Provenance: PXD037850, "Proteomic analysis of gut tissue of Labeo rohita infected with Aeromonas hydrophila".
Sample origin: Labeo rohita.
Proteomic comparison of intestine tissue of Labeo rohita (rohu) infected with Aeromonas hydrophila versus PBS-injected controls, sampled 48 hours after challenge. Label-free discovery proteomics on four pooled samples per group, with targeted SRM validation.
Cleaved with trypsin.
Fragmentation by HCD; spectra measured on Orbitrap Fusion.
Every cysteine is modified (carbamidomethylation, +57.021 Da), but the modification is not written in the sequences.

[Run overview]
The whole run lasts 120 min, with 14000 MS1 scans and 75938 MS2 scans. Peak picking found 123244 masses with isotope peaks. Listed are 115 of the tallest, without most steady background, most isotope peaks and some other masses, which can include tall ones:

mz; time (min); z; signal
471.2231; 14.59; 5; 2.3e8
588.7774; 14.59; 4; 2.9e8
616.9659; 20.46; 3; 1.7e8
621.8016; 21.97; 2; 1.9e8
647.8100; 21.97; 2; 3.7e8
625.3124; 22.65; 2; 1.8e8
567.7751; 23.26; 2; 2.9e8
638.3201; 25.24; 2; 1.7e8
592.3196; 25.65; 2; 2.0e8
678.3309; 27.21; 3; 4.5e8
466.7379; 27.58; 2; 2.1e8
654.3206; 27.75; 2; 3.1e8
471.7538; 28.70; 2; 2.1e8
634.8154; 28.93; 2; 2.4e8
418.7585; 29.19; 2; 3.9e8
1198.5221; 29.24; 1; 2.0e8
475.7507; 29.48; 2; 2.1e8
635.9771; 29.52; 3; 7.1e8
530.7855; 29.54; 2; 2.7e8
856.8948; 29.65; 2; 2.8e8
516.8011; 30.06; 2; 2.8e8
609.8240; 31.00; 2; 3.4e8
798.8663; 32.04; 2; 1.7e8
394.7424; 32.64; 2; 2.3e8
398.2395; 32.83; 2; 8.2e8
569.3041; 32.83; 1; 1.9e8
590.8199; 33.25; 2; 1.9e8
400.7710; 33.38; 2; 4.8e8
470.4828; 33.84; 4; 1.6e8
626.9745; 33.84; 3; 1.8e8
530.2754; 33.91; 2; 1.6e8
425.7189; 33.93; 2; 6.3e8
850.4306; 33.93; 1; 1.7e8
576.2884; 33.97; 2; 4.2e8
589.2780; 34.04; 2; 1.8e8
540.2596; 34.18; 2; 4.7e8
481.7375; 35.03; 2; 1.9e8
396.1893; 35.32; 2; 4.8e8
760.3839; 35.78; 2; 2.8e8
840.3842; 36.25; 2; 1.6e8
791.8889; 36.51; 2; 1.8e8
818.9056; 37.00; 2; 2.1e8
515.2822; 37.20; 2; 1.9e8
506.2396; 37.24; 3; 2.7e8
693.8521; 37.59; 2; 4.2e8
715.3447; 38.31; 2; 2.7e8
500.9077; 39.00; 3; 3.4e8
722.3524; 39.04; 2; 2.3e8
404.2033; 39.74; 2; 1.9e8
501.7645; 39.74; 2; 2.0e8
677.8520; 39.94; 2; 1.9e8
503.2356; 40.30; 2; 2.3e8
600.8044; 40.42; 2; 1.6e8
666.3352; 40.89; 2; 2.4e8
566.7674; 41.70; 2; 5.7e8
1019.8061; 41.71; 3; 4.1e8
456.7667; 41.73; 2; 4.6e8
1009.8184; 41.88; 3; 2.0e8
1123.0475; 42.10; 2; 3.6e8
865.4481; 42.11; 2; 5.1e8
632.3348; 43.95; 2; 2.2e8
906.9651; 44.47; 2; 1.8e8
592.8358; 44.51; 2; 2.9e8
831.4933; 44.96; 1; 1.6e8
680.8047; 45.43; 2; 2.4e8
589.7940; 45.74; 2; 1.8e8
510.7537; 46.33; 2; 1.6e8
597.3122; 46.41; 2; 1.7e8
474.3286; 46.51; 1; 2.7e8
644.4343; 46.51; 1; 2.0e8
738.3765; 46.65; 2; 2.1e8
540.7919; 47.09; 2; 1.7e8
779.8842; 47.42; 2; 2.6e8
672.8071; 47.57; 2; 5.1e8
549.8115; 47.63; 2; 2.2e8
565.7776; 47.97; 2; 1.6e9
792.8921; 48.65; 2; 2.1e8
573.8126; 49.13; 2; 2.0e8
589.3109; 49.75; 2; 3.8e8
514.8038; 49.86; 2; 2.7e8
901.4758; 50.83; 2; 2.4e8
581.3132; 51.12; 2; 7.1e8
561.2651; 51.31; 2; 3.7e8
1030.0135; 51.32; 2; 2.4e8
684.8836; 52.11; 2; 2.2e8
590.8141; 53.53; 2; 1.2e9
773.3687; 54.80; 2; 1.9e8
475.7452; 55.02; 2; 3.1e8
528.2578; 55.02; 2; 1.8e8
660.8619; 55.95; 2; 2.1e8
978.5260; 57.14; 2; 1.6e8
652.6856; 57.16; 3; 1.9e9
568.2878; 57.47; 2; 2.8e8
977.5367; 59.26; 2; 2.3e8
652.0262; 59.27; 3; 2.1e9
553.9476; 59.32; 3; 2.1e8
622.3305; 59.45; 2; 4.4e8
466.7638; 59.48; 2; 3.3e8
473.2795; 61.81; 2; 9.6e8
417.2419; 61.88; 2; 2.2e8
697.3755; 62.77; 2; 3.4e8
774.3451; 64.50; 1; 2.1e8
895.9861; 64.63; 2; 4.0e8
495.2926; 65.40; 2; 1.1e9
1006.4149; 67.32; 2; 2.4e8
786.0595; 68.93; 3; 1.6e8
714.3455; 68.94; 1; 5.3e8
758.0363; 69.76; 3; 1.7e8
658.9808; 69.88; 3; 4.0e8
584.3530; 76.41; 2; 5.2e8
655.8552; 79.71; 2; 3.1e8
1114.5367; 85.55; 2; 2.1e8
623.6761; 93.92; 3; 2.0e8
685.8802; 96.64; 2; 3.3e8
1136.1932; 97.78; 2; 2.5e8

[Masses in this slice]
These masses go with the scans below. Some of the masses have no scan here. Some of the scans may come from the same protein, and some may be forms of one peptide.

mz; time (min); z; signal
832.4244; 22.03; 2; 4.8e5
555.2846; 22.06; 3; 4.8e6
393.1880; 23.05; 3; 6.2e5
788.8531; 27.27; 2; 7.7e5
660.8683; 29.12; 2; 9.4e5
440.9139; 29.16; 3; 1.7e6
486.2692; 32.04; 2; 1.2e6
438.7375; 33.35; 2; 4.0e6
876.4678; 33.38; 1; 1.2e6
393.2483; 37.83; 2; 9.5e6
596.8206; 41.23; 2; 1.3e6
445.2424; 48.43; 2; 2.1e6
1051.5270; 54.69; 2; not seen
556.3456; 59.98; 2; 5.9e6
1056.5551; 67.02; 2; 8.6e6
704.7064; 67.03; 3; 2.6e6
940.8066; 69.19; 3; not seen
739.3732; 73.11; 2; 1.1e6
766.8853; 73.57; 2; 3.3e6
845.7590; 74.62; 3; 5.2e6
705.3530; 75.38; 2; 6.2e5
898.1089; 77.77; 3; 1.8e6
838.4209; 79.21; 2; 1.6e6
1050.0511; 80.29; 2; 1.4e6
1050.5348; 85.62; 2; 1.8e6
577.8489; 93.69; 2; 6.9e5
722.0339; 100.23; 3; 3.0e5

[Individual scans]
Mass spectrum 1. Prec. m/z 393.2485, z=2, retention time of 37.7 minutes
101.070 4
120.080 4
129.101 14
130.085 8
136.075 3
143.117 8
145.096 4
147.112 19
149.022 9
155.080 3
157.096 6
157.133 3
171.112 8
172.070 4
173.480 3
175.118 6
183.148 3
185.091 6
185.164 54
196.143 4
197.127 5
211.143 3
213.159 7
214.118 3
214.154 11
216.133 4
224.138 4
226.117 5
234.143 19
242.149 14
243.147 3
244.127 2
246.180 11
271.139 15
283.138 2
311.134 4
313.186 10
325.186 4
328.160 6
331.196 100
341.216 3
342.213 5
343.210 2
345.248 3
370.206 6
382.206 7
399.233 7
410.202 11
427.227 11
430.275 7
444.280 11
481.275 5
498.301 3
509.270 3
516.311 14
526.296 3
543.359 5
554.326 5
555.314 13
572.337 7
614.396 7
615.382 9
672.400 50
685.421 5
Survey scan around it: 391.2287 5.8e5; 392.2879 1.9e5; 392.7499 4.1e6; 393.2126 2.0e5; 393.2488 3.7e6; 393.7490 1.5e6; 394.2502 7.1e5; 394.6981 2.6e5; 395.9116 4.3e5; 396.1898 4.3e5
Peak labels: y1 = 147.112; y2 = 246.180; y3 = 345.248; y5 = 516.311; y6 = 615.382; y7 = 672.400; b2 = 171.112; y1-H2O = 129.101; y1-NH3 = 130.085; a2 = 143.117; GVG internal = 214.118; VGN internal = 271.139; NVV internal = 313.186; GVGN internal = 328.160; VGNV internal = 370.206
ID: IGVGNVVK
P(correct): 99%
From: Talin-1 isoform X1 (ROHU_010429, A0A498LW71)

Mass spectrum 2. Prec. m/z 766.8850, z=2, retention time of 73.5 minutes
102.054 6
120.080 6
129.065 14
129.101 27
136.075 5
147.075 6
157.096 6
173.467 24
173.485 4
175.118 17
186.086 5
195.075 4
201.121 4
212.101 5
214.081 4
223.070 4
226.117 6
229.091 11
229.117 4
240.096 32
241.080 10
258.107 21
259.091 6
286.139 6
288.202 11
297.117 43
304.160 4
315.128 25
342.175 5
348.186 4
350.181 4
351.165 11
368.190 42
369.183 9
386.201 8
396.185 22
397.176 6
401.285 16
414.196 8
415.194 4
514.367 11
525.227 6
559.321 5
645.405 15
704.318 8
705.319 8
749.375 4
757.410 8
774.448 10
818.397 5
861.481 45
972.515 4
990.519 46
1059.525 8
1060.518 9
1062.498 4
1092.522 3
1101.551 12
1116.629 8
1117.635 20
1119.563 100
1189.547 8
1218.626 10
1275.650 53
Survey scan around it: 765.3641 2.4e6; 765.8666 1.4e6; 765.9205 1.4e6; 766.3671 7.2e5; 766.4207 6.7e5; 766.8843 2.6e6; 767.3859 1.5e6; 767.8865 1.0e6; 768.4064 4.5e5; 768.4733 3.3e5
Peak labels: y1 = 175.118; y2 = 288.202; y3 = 401.285; y4 = 514.367; y5 = 645.405; y6 = 774.448; y7 = 861.481; y8 = 990.519; y9 = 1119.563; y10 = 1218.626; y11 = 1275.650; b2 = 258.107; b3 = 315.128; b4 = 414.196; y8-H2O = 972.515; y9-H2O = 1101.551; b2-H2O = 240.096; b2-NH3 = 241.080; b3-H2O = 297.117; b4-H2O = 396.185; b5-H2O = 525.227; a1 = 102.054; a4 = 386.201; GV-CO internal = 129.101; GV internal = 157.096; QG internal = 186.086; VE-CO internal = 201.121; VE internal = 229.117; EE internal = 259.091; GVE internal = 286.139
ID: EQGVEESEMLLLR
P(correct): 99%
From: Talin-1 isoform X1 (ROHU_010429, A0A498LW71)

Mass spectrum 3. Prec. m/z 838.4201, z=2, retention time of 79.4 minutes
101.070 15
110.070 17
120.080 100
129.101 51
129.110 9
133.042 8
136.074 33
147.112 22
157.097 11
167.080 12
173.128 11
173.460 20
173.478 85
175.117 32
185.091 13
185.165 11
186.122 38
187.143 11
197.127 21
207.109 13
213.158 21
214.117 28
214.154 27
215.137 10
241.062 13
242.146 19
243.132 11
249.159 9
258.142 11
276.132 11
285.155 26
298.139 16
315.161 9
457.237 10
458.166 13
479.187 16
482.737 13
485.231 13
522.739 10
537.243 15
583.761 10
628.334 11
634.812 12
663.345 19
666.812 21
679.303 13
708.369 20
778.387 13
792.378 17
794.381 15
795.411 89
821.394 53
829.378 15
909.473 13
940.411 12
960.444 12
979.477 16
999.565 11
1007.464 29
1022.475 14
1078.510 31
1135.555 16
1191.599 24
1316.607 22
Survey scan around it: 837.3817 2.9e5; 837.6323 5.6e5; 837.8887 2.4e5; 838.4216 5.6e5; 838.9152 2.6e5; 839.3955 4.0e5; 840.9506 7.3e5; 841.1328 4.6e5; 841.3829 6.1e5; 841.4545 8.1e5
Peak labels: y1 = 147.112; y6 = 679.303; y7 = 792.378; y9 = 1007.464; y10 = 1078.510; y11 = 1191.599; b2 = 214.117; b3 = 285.155; b5 = 485.231; y1-H2O = 129.101; a2 = 186.122; a5 = 457.237; immonium Q = 101.070; immonium C(cam) = 133.042
ID: NVAAEIASQLCDSVAK
P(correct): 99%
From: Signal recognition particle receptor subunit alpha (H4Q32_014262, A0ABQ8LTB8)

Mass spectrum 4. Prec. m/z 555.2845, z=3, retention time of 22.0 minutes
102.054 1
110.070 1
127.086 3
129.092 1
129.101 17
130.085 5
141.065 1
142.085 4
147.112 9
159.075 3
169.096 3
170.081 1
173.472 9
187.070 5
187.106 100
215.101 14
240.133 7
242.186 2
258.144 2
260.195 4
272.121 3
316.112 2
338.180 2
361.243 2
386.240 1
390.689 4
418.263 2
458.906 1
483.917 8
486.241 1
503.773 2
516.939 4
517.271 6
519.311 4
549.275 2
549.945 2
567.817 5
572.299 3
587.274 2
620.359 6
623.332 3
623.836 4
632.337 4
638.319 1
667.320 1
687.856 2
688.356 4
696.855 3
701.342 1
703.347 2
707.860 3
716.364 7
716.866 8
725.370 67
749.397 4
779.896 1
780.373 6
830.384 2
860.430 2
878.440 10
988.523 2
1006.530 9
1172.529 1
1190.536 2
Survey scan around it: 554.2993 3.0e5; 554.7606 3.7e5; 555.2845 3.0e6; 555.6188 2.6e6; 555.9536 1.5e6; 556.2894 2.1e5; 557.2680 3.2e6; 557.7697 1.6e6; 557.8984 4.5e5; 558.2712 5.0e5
Peak labels: y1 = 147.112; y2 = 260.195; y3 = 361.243; y4 = 418.263; y5 = 519.311; y6 = 620.359; y7 = 749.397; y8 = 878.440; y9 = 1006.530; y9^2 = 503.773; y10^2 = 567.817; y11^2 = 632.337; y12^2 = 696.855; y13^2 = 725.370; y13^3 = 483.917; y14^3 = 516.939; b2 = 215.101; b3 = 272.121; y1-H2O = 129.101; y1-NH3 = 130.085; y2-H2O = 242.186; y8-H2O = 860.430; y9-H2O = 988.523; y11-H2O^2 = 623.332; y12-H2O^2 = 687.856; y12-NH3^2 = 688.356; y13-H2O^2 = 716.364; y13-NH3^2 = 716.866; a2 = 187.106; p-H2O^3 = 549.275; TG-H2O internal = 141.065; TG internal = 159.075; GE internal = 187.070; EK-H2O internal = 240.133; EK internal = 258.144; GEE internal = 316.112; EKK internal = 386.240; immonium E = 102.054; y14^3 M+1 = 517.271; y11-H2O^2 M+1 = 623.836
ID: DVGEEKKEETTGTLK
P(correct): 99%
From: Talin-1 isoform X1 (ROHU_010429, A0A498LW71)

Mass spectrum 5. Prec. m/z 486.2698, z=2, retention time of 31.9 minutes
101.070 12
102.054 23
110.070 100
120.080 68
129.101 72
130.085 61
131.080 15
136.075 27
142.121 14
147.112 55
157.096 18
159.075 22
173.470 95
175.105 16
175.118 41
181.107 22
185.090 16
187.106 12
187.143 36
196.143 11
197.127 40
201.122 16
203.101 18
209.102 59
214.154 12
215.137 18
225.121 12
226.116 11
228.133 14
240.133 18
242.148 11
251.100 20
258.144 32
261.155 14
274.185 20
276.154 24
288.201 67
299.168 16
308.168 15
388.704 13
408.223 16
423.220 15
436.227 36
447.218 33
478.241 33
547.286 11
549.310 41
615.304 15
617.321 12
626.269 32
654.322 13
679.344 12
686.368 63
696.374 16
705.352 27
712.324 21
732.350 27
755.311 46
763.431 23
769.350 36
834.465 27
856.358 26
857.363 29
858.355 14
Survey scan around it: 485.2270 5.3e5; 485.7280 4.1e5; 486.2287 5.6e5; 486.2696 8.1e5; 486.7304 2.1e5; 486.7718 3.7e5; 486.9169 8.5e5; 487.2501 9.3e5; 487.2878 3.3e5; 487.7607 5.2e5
Peak labels: y1 = 147.112; y2 = 276.154; y3 = 423.220; y6 = 763.431; y7 = 834.465; b2 = 209.102; b3 = 308.168; b4 = 436.227; b5 = 549.310; b6 = 696.374; y1-H2O = 129.101; y1-NH3 = 130.085; y2-H2O = 258.144; a2 = 181.107; AVQ internal = 299.168; immonium Q = 101.070; immonium E = 102.054; immonium H = 110.070; immonium F = 120.080
ID: HAVQLFEK
P(correct): 99%
From: Signal recognition particle receptor subunit alpha (H4Q32_014262, A0ABQ8LTB8)

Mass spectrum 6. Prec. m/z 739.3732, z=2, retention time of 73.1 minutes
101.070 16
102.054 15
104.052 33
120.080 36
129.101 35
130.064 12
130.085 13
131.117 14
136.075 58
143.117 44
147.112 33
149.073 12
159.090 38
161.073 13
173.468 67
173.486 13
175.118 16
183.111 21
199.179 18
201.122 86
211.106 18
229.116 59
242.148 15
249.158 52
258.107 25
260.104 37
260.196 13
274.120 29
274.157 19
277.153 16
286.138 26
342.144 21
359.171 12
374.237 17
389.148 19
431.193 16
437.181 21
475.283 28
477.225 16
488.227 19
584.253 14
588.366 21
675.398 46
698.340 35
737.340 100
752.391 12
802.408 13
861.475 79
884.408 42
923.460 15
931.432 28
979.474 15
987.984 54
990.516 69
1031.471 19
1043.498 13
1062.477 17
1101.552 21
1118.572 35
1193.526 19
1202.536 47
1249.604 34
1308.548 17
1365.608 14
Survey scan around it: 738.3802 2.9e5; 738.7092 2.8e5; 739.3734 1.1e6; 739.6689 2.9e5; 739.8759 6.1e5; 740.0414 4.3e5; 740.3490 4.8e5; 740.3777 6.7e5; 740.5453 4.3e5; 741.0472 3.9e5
Peak labels: y1 = 147.112; y2 = 260.196; y3 = 374.237; y4 = 475.283; y5 = 588.366; y6 = 675.398; y7 = 861.475; y8 = 990.516; y9 = 1118.572; y10 = 1249.604; b2 = 229.116; y1-H2O = 129.101; y1-NH3 = 130.085; y9-NH3 = 1101.552; b2-H2O = 211.106; b3-H2O = 342.144; a1 = 102.054; a2 = 201.122; VMQ internal = 359.171; MQE internal = 389.148; immonium Q = 101.070; immonium M = 104.052; immonium W = 159.090
ID: EVMQEWSLTNIK
P(correct): 99%
From: Talin-1 isoform X1 (ROHU_010429, A0A498LW71)

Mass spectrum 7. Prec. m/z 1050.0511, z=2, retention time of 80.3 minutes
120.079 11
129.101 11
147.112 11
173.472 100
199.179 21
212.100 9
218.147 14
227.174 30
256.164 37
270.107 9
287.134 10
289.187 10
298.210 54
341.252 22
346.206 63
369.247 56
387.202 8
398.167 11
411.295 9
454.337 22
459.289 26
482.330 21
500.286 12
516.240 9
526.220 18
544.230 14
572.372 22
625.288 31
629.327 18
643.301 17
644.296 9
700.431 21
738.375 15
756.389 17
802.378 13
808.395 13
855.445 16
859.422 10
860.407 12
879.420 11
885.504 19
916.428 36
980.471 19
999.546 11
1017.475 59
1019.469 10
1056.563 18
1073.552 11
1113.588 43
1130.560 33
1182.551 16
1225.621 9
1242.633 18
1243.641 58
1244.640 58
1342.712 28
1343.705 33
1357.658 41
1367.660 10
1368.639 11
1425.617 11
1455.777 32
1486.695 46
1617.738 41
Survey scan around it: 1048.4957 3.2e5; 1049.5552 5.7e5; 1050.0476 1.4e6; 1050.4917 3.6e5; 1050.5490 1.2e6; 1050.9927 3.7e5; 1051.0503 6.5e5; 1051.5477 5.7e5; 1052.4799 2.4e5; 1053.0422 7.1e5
Peak labels: y1 = 147.112; y2 = 218.147; y3 = 289.187; y4 = 346.206; y5 = 459.289; y6 = 572.372; y7 = 700.431; y9 = 885.504; y10 = 999.546; y11 = 1056.563; y12 = 1113.588; y13 = 1242.633; y14 = 1357.658; y15 = 1486.695; y16 = 1617.738; b2 = 227.174; b3 = 298.210; b4 = 369.247; b5 = 482.330; y1-H2O = 129.101; y13-NH3 = 1225.621; a2 = 199.179; a4 = 341.252; a5 = 454.337; LAA internal = 256.164; AALM internal = 387.202
ID: LLAALMEDEGGNGQQLLGAAK
P(correct): 90%
From: Talin-1 isoform X1 (ROHU_010429, A0A498LW71)
Apparently also in the isolation window: EGTQQVLVLITGGPSQDEVK/2 at m/z 1049.56, with b5 = 544.230; b6 = 643.301; b8 = 855.445; y9 = 916.428; y10 = 1017.475; y11 = 1130.560; y12 = 1243.641; y13 = 1342.712

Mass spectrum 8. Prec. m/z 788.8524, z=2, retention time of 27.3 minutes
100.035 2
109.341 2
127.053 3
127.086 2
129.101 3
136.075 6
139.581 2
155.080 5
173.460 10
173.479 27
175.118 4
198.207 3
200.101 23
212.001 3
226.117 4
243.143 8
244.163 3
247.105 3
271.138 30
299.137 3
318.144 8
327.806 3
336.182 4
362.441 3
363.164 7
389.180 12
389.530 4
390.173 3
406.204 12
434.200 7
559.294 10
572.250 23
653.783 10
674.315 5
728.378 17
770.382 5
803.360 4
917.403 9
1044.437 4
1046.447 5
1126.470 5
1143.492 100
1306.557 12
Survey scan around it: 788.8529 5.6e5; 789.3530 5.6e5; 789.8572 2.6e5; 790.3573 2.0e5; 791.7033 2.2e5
Peak labels: y1 = 175.118; y4 = 559.294; y5 = 674.315; y6 = 803.360; y7 = 917.403; y8 = 1046.447; y9 = 1143.492; y9^2 = 572.250; y10 = 1306.557; y10^2 = 653.783; b3 = 200.101; b4 = 271.138; b5 = 434.200; y9-NH3 = 1126.470; a4 = 243.143; a5 = 406.204; immonium Y = 136.075
ID: GAAAYPENEDQQQR
P(correct): 99%
From: a variant or close relative of Talin-1 isoform X1 (ROHU_010429, A0A498LW71)

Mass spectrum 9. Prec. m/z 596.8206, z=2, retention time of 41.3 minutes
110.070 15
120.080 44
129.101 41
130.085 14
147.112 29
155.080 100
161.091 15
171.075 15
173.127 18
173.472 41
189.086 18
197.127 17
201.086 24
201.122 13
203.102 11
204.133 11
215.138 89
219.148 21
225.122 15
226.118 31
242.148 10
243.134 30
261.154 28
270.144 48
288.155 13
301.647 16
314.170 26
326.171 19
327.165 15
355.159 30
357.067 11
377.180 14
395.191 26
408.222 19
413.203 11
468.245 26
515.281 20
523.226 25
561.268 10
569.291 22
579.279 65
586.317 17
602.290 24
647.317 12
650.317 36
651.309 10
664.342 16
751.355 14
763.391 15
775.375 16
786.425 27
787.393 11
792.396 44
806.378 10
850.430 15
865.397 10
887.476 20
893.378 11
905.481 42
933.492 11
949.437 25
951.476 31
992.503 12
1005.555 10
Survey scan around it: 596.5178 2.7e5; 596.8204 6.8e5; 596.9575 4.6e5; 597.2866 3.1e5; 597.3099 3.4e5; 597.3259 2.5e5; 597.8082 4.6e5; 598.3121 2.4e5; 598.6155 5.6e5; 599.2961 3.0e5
Peak labels: y1 = 147.112; y2 = 261.154; y3 = 408.222; y5 = 664.342; y6 = 792.396; y7 = 905.481; b2 = 189.086; b3 = 288.155; y1-H2O = 129.101; y1-NH3 = 130.085; y5-NH3 = 647.317; y6-NH3 = 775.375; b2-H2O = 171.075; b3-H2O = 270.144; a2 = 161.091; immonium F = 120.080
ID: STVLQQQFNK
P(correct): 99%
From: Talin-1 isoform X1 (ROHU_010429, A0A498LW71)
Apparently also in the isolation window: EITSLAPSTM[+15.9949]K/2 at m/z 597.31, with b2 = 243.134; y3 = 395.191; y5 = 579.279; y6 = 650.317; y8 = 850.430; y9 = 951.476

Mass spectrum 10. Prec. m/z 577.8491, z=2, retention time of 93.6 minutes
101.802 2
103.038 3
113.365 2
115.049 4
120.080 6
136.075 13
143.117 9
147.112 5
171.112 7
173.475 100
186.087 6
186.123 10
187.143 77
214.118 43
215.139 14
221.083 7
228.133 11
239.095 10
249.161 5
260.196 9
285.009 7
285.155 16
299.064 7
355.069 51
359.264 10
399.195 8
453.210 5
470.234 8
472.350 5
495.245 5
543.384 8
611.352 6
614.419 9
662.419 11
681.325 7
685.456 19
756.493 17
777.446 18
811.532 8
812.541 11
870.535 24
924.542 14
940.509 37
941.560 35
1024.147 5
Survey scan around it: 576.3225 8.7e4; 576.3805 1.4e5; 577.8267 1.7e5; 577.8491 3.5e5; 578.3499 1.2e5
Peak labels: y1 = 147.112; y2 = 260.196; y3 = 359.264; y4 = 472.350; y5 = 543.384; y6 = 614.419; y7 = 685.456; y8 = 756.493; y9 = 870.535; b1 = 115.049; b2 = 214.118; b3 = 285.155; b4 = 399.195; b5 = 470.234; y10-NH3 = 924.542; b5-NH3 = 453.210; a2 = 186.123
ID: [+43.0058]-AVANAAAALVLK
P(correct): 85%
Other possibilities: something unlisted, 15%
From: Talin-1 isoform X1 (ROHU_010429, A0A498LW71)

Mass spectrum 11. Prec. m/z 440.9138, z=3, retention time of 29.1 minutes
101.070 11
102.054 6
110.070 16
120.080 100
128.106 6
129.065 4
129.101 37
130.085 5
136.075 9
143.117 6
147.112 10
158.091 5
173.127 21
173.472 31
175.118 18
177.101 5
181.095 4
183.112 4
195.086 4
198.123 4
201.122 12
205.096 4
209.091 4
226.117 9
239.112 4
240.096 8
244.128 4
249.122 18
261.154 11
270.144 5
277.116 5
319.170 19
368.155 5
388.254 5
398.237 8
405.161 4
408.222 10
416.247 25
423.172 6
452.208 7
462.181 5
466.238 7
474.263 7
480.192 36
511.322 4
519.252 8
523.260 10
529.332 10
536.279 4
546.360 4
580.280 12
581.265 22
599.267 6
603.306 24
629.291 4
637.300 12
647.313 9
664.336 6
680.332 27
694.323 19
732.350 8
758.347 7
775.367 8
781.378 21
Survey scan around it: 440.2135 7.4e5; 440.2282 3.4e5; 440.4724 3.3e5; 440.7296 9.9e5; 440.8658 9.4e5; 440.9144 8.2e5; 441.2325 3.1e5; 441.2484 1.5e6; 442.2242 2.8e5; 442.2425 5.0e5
Against scan 9, the neutral mass is about 128.09 Da heavier. The peaks in common include that scan's y1, y2, y3 and y5. Shifted by that mass: scan 9's b3 to 416.247 (b4 here).
Peak labels: y1 = 147.112; y2 = 261.154; y3 = 408.222; y4 = 536.279; y5 = 664.336; b4 = 416.247; b5 = 529.332; y1-H2O = 129.101; y1-NH3 = 130.085; y2-NH3 = 244.128; y4-NH3 = 519.252; y5-NH3 = 647.313; y6-NH3 = 775.367; b2-H2O = 198.123; b4-H2O = 398.237; b5-H2O = 511.322; a4 = 388.254; immonium Q = 101.070; immonium F = 120.080
ID: KSTVLQQQFNK
P(correct): 99%
From: Talin-1 isoform X1 (ROHU_010429, A0A498LW71)
Apparently also in the isolation window: HGGGGGGFGGGGFGSR/3 at m/z 440.87, with y1 = 175.118; b2 = 195.086; y3 = 319.170; b6 = 423.172; y4 = 466.238; b7 = 480.192; y5 = 523.260; y6 = 580.280; y7 = 637.300; y8 = 694.323

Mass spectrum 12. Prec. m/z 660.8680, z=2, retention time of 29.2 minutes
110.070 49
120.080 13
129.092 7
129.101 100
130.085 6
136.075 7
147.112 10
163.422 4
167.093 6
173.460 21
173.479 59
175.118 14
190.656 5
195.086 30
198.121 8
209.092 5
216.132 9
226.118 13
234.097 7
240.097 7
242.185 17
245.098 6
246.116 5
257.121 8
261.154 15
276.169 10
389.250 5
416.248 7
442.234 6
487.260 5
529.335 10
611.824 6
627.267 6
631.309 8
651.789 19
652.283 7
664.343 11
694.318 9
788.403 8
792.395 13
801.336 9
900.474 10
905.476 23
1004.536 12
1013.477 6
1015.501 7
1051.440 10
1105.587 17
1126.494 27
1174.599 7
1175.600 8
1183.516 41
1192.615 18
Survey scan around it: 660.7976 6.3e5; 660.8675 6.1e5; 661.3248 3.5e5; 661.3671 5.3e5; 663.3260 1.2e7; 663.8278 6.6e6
The same neutral mass as scan 11, at another charge and at about the same time. The peaks in common include scan 11's b4, b5, y1, y2 and y5.
Peak labels: y1 = 147.112; y2 = 261.154; y5 = 664.343; y6 = 792.395; y7 = 905.476; y8 = 1004.536; y9 = 1105.587; y10 = 1192.615; b2 = 216.132; b4 = 416.248; b5 = 529.335; b10 = 1174.599; y1-H2O = 129.101; y1-NH3 = 130.085; y10-NH3 = 1175.600; b2-H2O = 198.121; immonium F = 120.080
ID: KSTVLQQQFNK
P(correct): 99%
From: Talin-1 isoform X1 (ROHU_010429, A0A498LW71)

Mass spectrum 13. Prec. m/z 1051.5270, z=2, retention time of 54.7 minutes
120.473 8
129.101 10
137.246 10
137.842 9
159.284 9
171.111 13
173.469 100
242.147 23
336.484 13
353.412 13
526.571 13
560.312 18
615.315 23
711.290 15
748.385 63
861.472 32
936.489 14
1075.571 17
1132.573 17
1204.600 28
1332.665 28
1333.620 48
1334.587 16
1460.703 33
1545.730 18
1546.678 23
Peak labels: y5 = 560.312; y7 = 748.385; y8 = 861.472; y10 = 1075.571; y11 = 1204.600; y12 = 1332.665; y13 = 1460.703; b2 = 171.111; b3 = 242.147
ID: AVAAGNSAQQEDVISTANLSR
P(correct): 90%
From: a variant or close relative of Talin-1 isoform X1 (ROHU_010429, A0A498LW71)

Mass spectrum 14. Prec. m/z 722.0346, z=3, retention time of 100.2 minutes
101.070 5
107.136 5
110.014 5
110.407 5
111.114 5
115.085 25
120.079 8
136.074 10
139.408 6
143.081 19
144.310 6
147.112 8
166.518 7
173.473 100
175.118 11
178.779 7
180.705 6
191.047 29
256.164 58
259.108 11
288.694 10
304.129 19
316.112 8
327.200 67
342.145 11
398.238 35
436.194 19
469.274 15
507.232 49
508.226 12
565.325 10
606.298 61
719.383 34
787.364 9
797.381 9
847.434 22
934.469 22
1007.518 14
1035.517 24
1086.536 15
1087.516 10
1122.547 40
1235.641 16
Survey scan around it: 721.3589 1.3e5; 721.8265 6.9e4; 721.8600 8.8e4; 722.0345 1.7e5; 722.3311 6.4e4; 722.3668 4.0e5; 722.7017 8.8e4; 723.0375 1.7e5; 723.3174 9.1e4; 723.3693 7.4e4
Peak labels: y1 = 175.118; y3 = 436.194; y4 = 507.232; y5 = 606.298; y6 = 719.383; y7 = 847.434; y8 = 934.469; y9 = 1035.517; y10 = 1122.547; y11 = 1235.641; b1 = 143.081; b2 = 256.164; b3 = 327.200; b4 = 398.238; b5 = 469.274; a1 = 115.085; immonium Q = 101.070
ID: [+43.0058]-VIAAATQCALSTSQLVACTR
P(correct): 90%
From: Talin-1 isoform X1 (ROHU_010429, A0A498LW71)

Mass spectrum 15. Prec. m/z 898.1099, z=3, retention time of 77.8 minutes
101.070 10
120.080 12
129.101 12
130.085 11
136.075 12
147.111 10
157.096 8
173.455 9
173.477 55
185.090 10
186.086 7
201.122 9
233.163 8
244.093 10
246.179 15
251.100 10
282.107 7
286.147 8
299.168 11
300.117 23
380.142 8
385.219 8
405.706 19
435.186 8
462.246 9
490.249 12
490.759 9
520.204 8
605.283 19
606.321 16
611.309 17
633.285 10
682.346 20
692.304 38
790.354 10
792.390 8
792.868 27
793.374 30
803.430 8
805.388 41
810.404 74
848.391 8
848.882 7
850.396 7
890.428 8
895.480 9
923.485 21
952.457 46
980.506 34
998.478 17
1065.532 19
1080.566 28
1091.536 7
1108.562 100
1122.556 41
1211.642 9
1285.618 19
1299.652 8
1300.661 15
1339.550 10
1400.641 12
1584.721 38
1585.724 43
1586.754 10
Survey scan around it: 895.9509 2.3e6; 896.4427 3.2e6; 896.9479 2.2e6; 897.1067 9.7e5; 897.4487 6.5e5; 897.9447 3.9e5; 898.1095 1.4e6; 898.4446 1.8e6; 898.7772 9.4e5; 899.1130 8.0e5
Peak labels: y1 = 147.111; y2 = 246.179; y4 = 490.249; y6 = 692.304; y7 = 805.388; y8 = 952.457; y9 = 1065.532; y10 = 1122.556; y11 = 1285.618; y12 = 1400.641; y14 = 1584.721; y14^2 = 792.868; b2 = 286.147; b3 = 385.219; b5 = 611.309; b6 = 682.346; b7 = 810.404; b7^2 = 405.706; b8 = 923.485; b8^2 = 462.246; b9 = 980.506; b9^2 = 490.759; b10 = 1108.562; y1-H2O = 129.101; y1-NH3 = 130.085; y15-NH3^2 = 848.391; b7-H2O = 792.390; b7-NH3 = 793.374; b10-NH3 = 1091.536; a10 = 1080.566; PS-CO internal = 157.096; PS internal = 185.090; GQ internal = 186.086; LS internal = 201.122; PSD-H2O internal = 282.107; QLG internal = 299.168; PSD internal = 300.117; PSDYGL internal = 633.285; immonium Q = 101.070; immonium F = 120.080; immonium Y = 136.075; y14 M+1 = 1585.724
ID: ERVPEAQLGQPSDYGLFLSDEDVK
P(correct): 99%
From: Talin-1 isoform X1 (ROHU_010429, A0A498LW71)

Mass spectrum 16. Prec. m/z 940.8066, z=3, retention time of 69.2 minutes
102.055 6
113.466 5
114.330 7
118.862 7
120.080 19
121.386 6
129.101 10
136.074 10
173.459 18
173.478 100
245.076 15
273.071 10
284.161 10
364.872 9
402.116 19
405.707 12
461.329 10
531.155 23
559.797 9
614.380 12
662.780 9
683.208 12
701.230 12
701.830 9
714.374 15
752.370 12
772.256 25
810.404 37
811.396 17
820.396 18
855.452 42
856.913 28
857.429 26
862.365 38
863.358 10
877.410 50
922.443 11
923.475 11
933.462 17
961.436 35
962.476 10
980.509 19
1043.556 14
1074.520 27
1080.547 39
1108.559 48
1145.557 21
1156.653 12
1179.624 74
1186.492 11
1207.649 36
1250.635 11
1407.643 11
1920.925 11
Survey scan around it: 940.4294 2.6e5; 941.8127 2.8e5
Relative to scan 15, this peptide measures about 128.09 Da heavier. Recurring here: that scan's b7, b7^2, b8, b9 and b10. Shifted by that mass, divided by the ion's charge: scan 15's y6 to 820.396 (y7 here), y8 to 1080.547 (y9 here), y14^2 to 856.913 (y15^2 here).
Peak labels: y7 = 820.396; y9 = 1080.547; y15^2 = 856.913; b7 = 810.404; b7^2 = 405.707; b8 = 923.475; b9 = 980.509; b10 = 1108.559; y1-H2O = 129.101; a1 = 102.055; immonium F = 120.080; immonium Y = 136.074
ID: ERVPEAQLGQPSDYGLFLSDEDVKK
P(correct): 60%
Other possibilities: something unlisted, 40%
From: Talin-1 isoform X1 (ROHU_010429, A0A498LW71), if the peptide is right

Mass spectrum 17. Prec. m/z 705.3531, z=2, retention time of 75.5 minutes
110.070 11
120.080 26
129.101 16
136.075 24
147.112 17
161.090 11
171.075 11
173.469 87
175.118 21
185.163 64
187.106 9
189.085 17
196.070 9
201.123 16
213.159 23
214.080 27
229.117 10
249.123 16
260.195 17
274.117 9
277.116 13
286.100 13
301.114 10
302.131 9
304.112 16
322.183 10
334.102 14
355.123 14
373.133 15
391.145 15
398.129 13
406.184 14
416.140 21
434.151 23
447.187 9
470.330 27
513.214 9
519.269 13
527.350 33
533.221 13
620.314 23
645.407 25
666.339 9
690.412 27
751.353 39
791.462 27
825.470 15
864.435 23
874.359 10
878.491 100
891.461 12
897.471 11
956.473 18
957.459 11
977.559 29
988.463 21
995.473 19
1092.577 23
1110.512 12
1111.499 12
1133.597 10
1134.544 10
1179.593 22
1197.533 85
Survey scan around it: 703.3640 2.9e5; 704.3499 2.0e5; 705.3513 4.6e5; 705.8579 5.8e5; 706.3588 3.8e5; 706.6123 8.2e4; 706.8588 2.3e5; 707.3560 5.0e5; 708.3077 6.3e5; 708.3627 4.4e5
Peak labels: y1 = 175.118; y3 = 406.184; y4 = 519.269; y5 = 620.314; y6 = 751.353; y7 = 864.435; y8 = 995.473; y9 = 1110.512; y10 = 1197.533; b2 = 213.159; a2 = 185.163; VSD internal = 302.131; SDM internal = 334.102; SDML internal = 447.187
ID: IVSDMLMTICAR
P(correct): 99%
From: Talin-1 isoform X1 (ROHU_010429, A0A498LW71)

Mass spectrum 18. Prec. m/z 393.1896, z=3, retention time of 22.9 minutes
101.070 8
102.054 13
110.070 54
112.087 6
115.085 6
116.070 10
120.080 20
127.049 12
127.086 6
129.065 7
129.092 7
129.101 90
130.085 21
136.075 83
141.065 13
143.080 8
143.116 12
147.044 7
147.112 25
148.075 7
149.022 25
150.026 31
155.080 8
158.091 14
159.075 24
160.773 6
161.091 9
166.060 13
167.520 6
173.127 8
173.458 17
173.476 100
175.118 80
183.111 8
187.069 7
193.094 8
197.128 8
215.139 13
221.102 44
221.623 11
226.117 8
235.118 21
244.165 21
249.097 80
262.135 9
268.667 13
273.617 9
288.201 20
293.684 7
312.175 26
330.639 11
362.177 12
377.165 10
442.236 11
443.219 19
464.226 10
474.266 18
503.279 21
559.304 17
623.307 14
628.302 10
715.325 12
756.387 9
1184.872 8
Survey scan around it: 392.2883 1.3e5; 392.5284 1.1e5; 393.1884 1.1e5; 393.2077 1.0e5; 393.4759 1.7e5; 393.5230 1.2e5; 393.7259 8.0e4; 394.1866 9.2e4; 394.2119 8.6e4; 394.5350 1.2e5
Peak labels: y1 = 175.118; y2 = 312.175; y3 = 443.219; y6 = 715.325; b2 = 249.097; b3 = 362.177; y1-NH3 = 158.091; a2 = 221.102; immonium Q = 101.070; immonium H = 110.070; immonium R-NH3 = 112.087
ID: [-17.0265]-QHITSGQMHR
P(correct): 99%
From: Talin-1 isoform X1 (ROHU_010429, A0A498LW71)

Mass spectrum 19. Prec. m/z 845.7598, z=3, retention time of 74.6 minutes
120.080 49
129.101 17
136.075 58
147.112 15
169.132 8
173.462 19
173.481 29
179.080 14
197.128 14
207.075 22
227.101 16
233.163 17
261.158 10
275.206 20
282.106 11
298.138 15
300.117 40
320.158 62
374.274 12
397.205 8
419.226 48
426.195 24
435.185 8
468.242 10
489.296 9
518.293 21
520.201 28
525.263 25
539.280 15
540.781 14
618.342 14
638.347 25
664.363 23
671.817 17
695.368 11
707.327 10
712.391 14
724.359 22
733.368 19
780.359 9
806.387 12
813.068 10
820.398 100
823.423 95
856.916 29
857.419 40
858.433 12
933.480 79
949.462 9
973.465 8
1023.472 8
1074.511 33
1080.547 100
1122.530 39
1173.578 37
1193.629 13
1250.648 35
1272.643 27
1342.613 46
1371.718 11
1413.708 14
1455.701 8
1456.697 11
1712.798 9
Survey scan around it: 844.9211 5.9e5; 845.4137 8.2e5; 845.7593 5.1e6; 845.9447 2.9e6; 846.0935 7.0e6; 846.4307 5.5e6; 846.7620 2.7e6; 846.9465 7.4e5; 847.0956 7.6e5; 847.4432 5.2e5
Peak labels: y1 = 147.112; y2 = 275.206; y3 = 374.274; y4 = 489.296; y5 = 618.342; y6 = 733.368; y7 = 820.398; y8 = 933.480; y9 = 1080.547; y9^2 = 540.781; y10 = 1193.629; y11 = 1250.648; y12 = 1413.708; y15^2 = 856.916; y17^2 = 949.462; b2 = 197.128; b4 = 397.205; b5 = 525.263; b6 = 638.347; b7 = 695.368; b8 = 823.423; b11 = 1122.530; b13 = 1342.613; b14 = 1455.701; y1-H2O = 129.101; a2 = 169.132; PE internal = 227.101; LF-CO internal = 233.163; LF internal = 261.158; PSD-H2O internal = 282.106; PEA internal = 298.138; PSD internal = 300.117; PEAQ internal = 426.195; PSDYG internal = 520.201; PEAQL internal = 539.280; immonium F = 120.080; immonium Y = 136.075; y15^2 M+1 = 857.419; b14 M+1 = 1456.697
ID: VPEAQLGQPSDYGLFLSDEDVKK
P(correct): 98%
From: Talin-1 isoform X1 (ROHU_010429, A0A498LW71)

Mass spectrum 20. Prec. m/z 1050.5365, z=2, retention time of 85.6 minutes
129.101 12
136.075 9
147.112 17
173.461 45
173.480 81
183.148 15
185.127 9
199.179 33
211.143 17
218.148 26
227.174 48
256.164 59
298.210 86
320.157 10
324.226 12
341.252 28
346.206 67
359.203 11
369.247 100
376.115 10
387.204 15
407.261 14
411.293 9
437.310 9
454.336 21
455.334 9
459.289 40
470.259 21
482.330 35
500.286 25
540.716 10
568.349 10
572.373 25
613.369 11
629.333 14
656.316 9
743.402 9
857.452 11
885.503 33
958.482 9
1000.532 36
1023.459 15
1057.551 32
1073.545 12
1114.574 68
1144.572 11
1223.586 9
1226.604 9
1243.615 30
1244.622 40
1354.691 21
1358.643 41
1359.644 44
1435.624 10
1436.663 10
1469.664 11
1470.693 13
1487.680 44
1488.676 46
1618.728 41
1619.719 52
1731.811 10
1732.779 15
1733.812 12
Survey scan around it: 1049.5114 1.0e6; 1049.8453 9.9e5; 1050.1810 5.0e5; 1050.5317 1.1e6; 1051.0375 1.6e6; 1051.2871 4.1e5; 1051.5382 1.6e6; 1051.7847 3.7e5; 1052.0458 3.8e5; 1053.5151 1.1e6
Relative to scan 7, this peptide measures about 0.97 Da heavier. Shared peaks include scan 7's b4, b5, y1, y2, y4, y5, y6 and y9. Shifted by that mass: scan 7's y10 to 1000.532, y11 to 1057.551, y12 to 1114.574, y13 to 1243.615, y14 to 1358.643.
Peak labels: y1 = 147.112; y2 = 218.148; y4 = 346.206; y5 = 459.289; y6 = 572.373; y9 = 885.503; y10 = 1000.532; y11 = 1057.551; y12 = 1114.574; y13 = 1243.615; y14 = 1358.643; y15 = 1487.680; y16 = 1618.728; y17 = 1731.811; b2 = 227.174; b3 = 298.210; b4 = 369.247; b5 = 482.330; b6 = 613.369; y1-H2O = 129.101; y15-H2O = 1469.664; a2 = 199.179; a4 = 341.252; a5 = 454.336; LA internal = 185.127; LAA internal = 256.164; MED internal = 376.115; AALM internal = 387.204; y13 M+1 = 1244.622; y14 M+1 = 1359.644; y15 M+1 = 1488.676; y16 M+1 = 1619.719
ID: LLAALMEDEGGN[+0.9840]GQQLLGAAK
P(correct): 98%
From: Talin-1 isoform X1 (ROHU_010429, A0A498LW71)

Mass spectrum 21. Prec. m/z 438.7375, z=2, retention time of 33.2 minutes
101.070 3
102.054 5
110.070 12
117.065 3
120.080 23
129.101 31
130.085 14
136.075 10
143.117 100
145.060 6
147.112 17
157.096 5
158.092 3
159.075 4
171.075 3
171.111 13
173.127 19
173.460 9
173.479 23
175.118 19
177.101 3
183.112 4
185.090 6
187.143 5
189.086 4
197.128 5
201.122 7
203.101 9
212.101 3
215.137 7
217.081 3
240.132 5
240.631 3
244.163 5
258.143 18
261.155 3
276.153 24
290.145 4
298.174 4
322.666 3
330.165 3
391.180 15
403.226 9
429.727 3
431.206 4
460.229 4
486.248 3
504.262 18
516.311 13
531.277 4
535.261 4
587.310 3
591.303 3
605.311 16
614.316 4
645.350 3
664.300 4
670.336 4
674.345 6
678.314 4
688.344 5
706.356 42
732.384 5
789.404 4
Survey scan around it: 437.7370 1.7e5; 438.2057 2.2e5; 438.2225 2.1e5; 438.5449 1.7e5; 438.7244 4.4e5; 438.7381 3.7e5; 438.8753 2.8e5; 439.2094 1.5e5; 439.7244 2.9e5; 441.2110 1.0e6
Peak labels: y1 = 147.112; y2 = 276.153; y3 = 391.180; y4 = 504.262; y5 = 605.311; y6 = 706.356; b2 = 171.111; y1-H2O = 129.101; y1-NH3 = 130.085; y2-H2O = 258.143; y4-H2O = 486.248; y6-H2O = 688.344; a2 = 143.117; a3 = 244.163; p-H2O^2 = 429.727; TT-H2O internal = 185.090; IT-CO internal = 187.143; IT-H2O internal = 197.128; TT internal = 203.101; IT internal = 215.137; TLD internal = 330.165; immonium E = 102.054
ID: GITTLDEK
P(correct): 99%
From: Lectin-like protein (ROHU_012251, A0A498LJ52)

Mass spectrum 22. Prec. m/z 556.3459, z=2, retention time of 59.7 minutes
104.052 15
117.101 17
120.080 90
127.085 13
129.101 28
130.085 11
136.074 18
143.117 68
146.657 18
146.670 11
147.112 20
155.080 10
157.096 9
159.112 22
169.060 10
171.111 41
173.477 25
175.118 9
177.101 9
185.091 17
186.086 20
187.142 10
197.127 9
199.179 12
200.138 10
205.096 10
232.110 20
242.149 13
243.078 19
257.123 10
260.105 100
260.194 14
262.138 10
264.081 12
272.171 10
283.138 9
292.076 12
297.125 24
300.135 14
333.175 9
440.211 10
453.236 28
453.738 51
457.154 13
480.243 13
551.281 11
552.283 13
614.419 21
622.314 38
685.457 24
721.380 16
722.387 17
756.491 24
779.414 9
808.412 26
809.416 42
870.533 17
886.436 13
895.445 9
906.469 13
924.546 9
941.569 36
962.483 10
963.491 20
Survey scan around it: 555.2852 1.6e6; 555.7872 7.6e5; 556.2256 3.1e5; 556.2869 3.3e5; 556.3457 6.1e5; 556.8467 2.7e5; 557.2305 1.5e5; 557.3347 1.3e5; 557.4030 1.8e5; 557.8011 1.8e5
Against scan 10, the neutral mass is about 43.01 Da lighter. Recurring here: scan 10's y1, y2, y6, y7, y8 and y9. Shifted by that mass: scan 10's b2 to 171.111, b3 to 242.149.
Peak labels: y1 = 147.112; y2 = 260.194; y6 = 614.419; y7 = 685.457; y8 = 756.491; y9 = 870.533; y10 = 941.569; b2 = 171.111; b3 = 242.149; y1-H2O = 129.101; y1-NH3 = 130.085; y10-NH3 = 924.546; a2 = 143.117; ANA internal = 257.123
ID: AVANAAAALVLK
P(correct): 99%
From: Talin-1 isoform X1 (ROHU_010429, A0A498LW71)

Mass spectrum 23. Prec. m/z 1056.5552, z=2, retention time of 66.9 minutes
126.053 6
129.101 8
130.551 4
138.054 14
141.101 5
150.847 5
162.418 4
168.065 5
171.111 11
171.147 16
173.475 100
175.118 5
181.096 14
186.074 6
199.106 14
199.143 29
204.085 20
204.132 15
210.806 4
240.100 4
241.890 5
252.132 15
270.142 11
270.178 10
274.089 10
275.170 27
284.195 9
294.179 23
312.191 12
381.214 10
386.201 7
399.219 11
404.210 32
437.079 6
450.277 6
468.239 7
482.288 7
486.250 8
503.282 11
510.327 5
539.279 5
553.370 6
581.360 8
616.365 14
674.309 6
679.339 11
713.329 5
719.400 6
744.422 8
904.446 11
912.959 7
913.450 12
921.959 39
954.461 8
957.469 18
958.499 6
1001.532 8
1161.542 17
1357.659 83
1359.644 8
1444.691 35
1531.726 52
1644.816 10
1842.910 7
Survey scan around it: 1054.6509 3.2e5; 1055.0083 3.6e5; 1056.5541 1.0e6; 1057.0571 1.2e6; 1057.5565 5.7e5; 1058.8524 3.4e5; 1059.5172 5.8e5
Peak labels: y2 = 204.132; y3 = 275.170; y4 = 404.210; y5 = 503.282; y6 = 616.365; y7 = 744.422; y9 = 1001.532; y10 = 1161.542; y12 = 1357.659; y12^2 = 679.339; y13 = 1444.691; y14 = 1531.726; y15 = 1644.816; y17 = 1842.910; y17^2 = 921.959; y18^2 = 957.469; b2 = 199.143; b3 = 270.178; b6 = 581.360; y1-H2O = 129.101; y4-H2O = 386.201; y5-NH3 = 486.250; y17-H2O^2 = 912.959; y17-NH3^2 = 913.450; b5-H2O = 450.277; a2 = 171.147; a6 = 553.370; VA internal = 171.111; PT-H2O internal = 181.096; PT internal = 199.106; APT-H2O internal = 252.132; APT internal = 270.142; PTI-H2O internal = 294.179; PTI internal = 312.191; PTIS internal = 399.219
ID: VVAPTISSPVCQEQLVEAGK
P(correct): 99%
From: Talin-1 isoform X1 (ROHU_010429, A0A498LW71)

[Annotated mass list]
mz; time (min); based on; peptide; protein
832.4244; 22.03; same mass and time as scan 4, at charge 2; DVGEEKKEETTGTLK; Talin-1 isoform X1 (A0A498LW71)
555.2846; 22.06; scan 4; DVGEEKKEETTGTLK; Talin-1 isoform X1 (A0A498LW71)
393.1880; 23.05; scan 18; [-17.0265]-QHITSGQMHR; Talin-1 isoform X1 (A0A498LW71)
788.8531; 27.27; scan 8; GAAAYPENEDQQQR; a variant or close relative of Talin-1 isoform X1 (A0A498LW71)
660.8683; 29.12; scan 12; KSTVLQQQFNK; Talin-1 isoform X1 (A0A498LW71)
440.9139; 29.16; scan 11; KSTVLQQQFNK; Talin-1 isoform X1 (A0A498LW71)
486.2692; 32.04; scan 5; HAVQLFEK; Signal recognition particle receptor subunit alpha (A0ABQ8LTB8)
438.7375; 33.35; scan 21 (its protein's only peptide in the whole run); GITTLDEK; Lectin-like protein (A0A498LJ52) (rests on one peptide)
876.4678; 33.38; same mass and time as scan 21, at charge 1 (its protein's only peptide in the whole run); GITTLDEK; Lectin-like protein (A0A498LJ52) (rests on one peptide)
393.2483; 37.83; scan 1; IGVGNVVK; Talin-1 isoform X1 (A0A498LW71)
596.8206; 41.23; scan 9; STVLQQQFNK; Talin-1 isoform X1 (A0A498LW71)
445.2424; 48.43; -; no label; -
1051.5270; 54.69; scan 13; AVAAGNSAQQEDVISTANLSR; a variant or close relative of Talin-1 isoform X1 (A0A498LW71)
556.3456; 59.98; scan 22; AVANAAAALVLK; Talin-1 isoform X1 (A0A498LW71)
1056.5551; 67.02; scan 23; VVAPTISSPVCQEQLVEAGK; Talin-1 isoform X1 (A0A498LW71)
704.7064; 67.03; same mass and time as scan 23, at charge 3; VVAPTISSPVCQEQLVEAGK; Talin-1 isoform X1 (A0A498LW71)
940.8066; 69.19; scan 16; ERVPEAQLGQPSDYGLFLSDEDVKK (uncertain); Talin-1 isoform X1 (A0A498LW71), if the peptide is right
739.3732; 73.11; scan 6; EVMQEWSLTNIK; Talin-1 isoform X1 (A0A498LW71)
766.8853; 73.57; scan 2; EQGVEESEMLLLR; Talin-1 isoform X1 (A0A498LW71)
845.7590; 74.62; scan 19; VPEAQLGQPSDYGLFLSDEDVKK; Talin-1 isoform X1 (A0A498LW71)
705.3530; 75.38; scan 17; IVSDMLMTICAR; Talin-1 isoform X1 (A0A498LW71)
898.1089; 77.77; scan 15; ERVPEAQLGQPSDYGLFLSDEDVK; Talin-1 isoform X1 (A0A498LW71)
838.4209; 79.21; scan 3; NVAAEIASQLCDSVAK; Signal recognition particle receptor subunit alpha (A0ABQ8LTB8)
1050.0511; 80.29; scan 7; LLAALMEDEGGNGQQLLGAAK; Talin-1 isoform X1 (A0A498LW71)
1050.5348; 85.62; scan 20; LLAALMEDEGGN[+0.9840]GQQLLGAAK; Talin-1 isoform X1 (A0A498LW71)
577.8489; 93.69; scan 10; [+43.0058]-AVANAAAALVLK; Talin-1 isoform X1 (A0A498LW71)
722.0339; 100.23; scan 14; [+43.0058]-VIAAATQCALSTSQLVACTR; Talin-1 isoform X1 (A0A498LW71)

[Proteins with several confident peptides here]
- Scans 1, 2, 4, 6, 7, 8, 9, 10, 11, 12, 13, 14, 15, 17, 18, 19, 20, 22 and 23: 16 peptides of Talin-1 isoform X1 (ROHU_010429, A0A498LW71) or of its close relatives. Scan 16 may belong here too.
- Scans 3 and 5: 2 peptides of Signal recognition particle receptor subunit alpha (H4Q32_014262, A0ABQ8LTB8). These scans cover residues 364-379 and 515-522 of its 668 residues.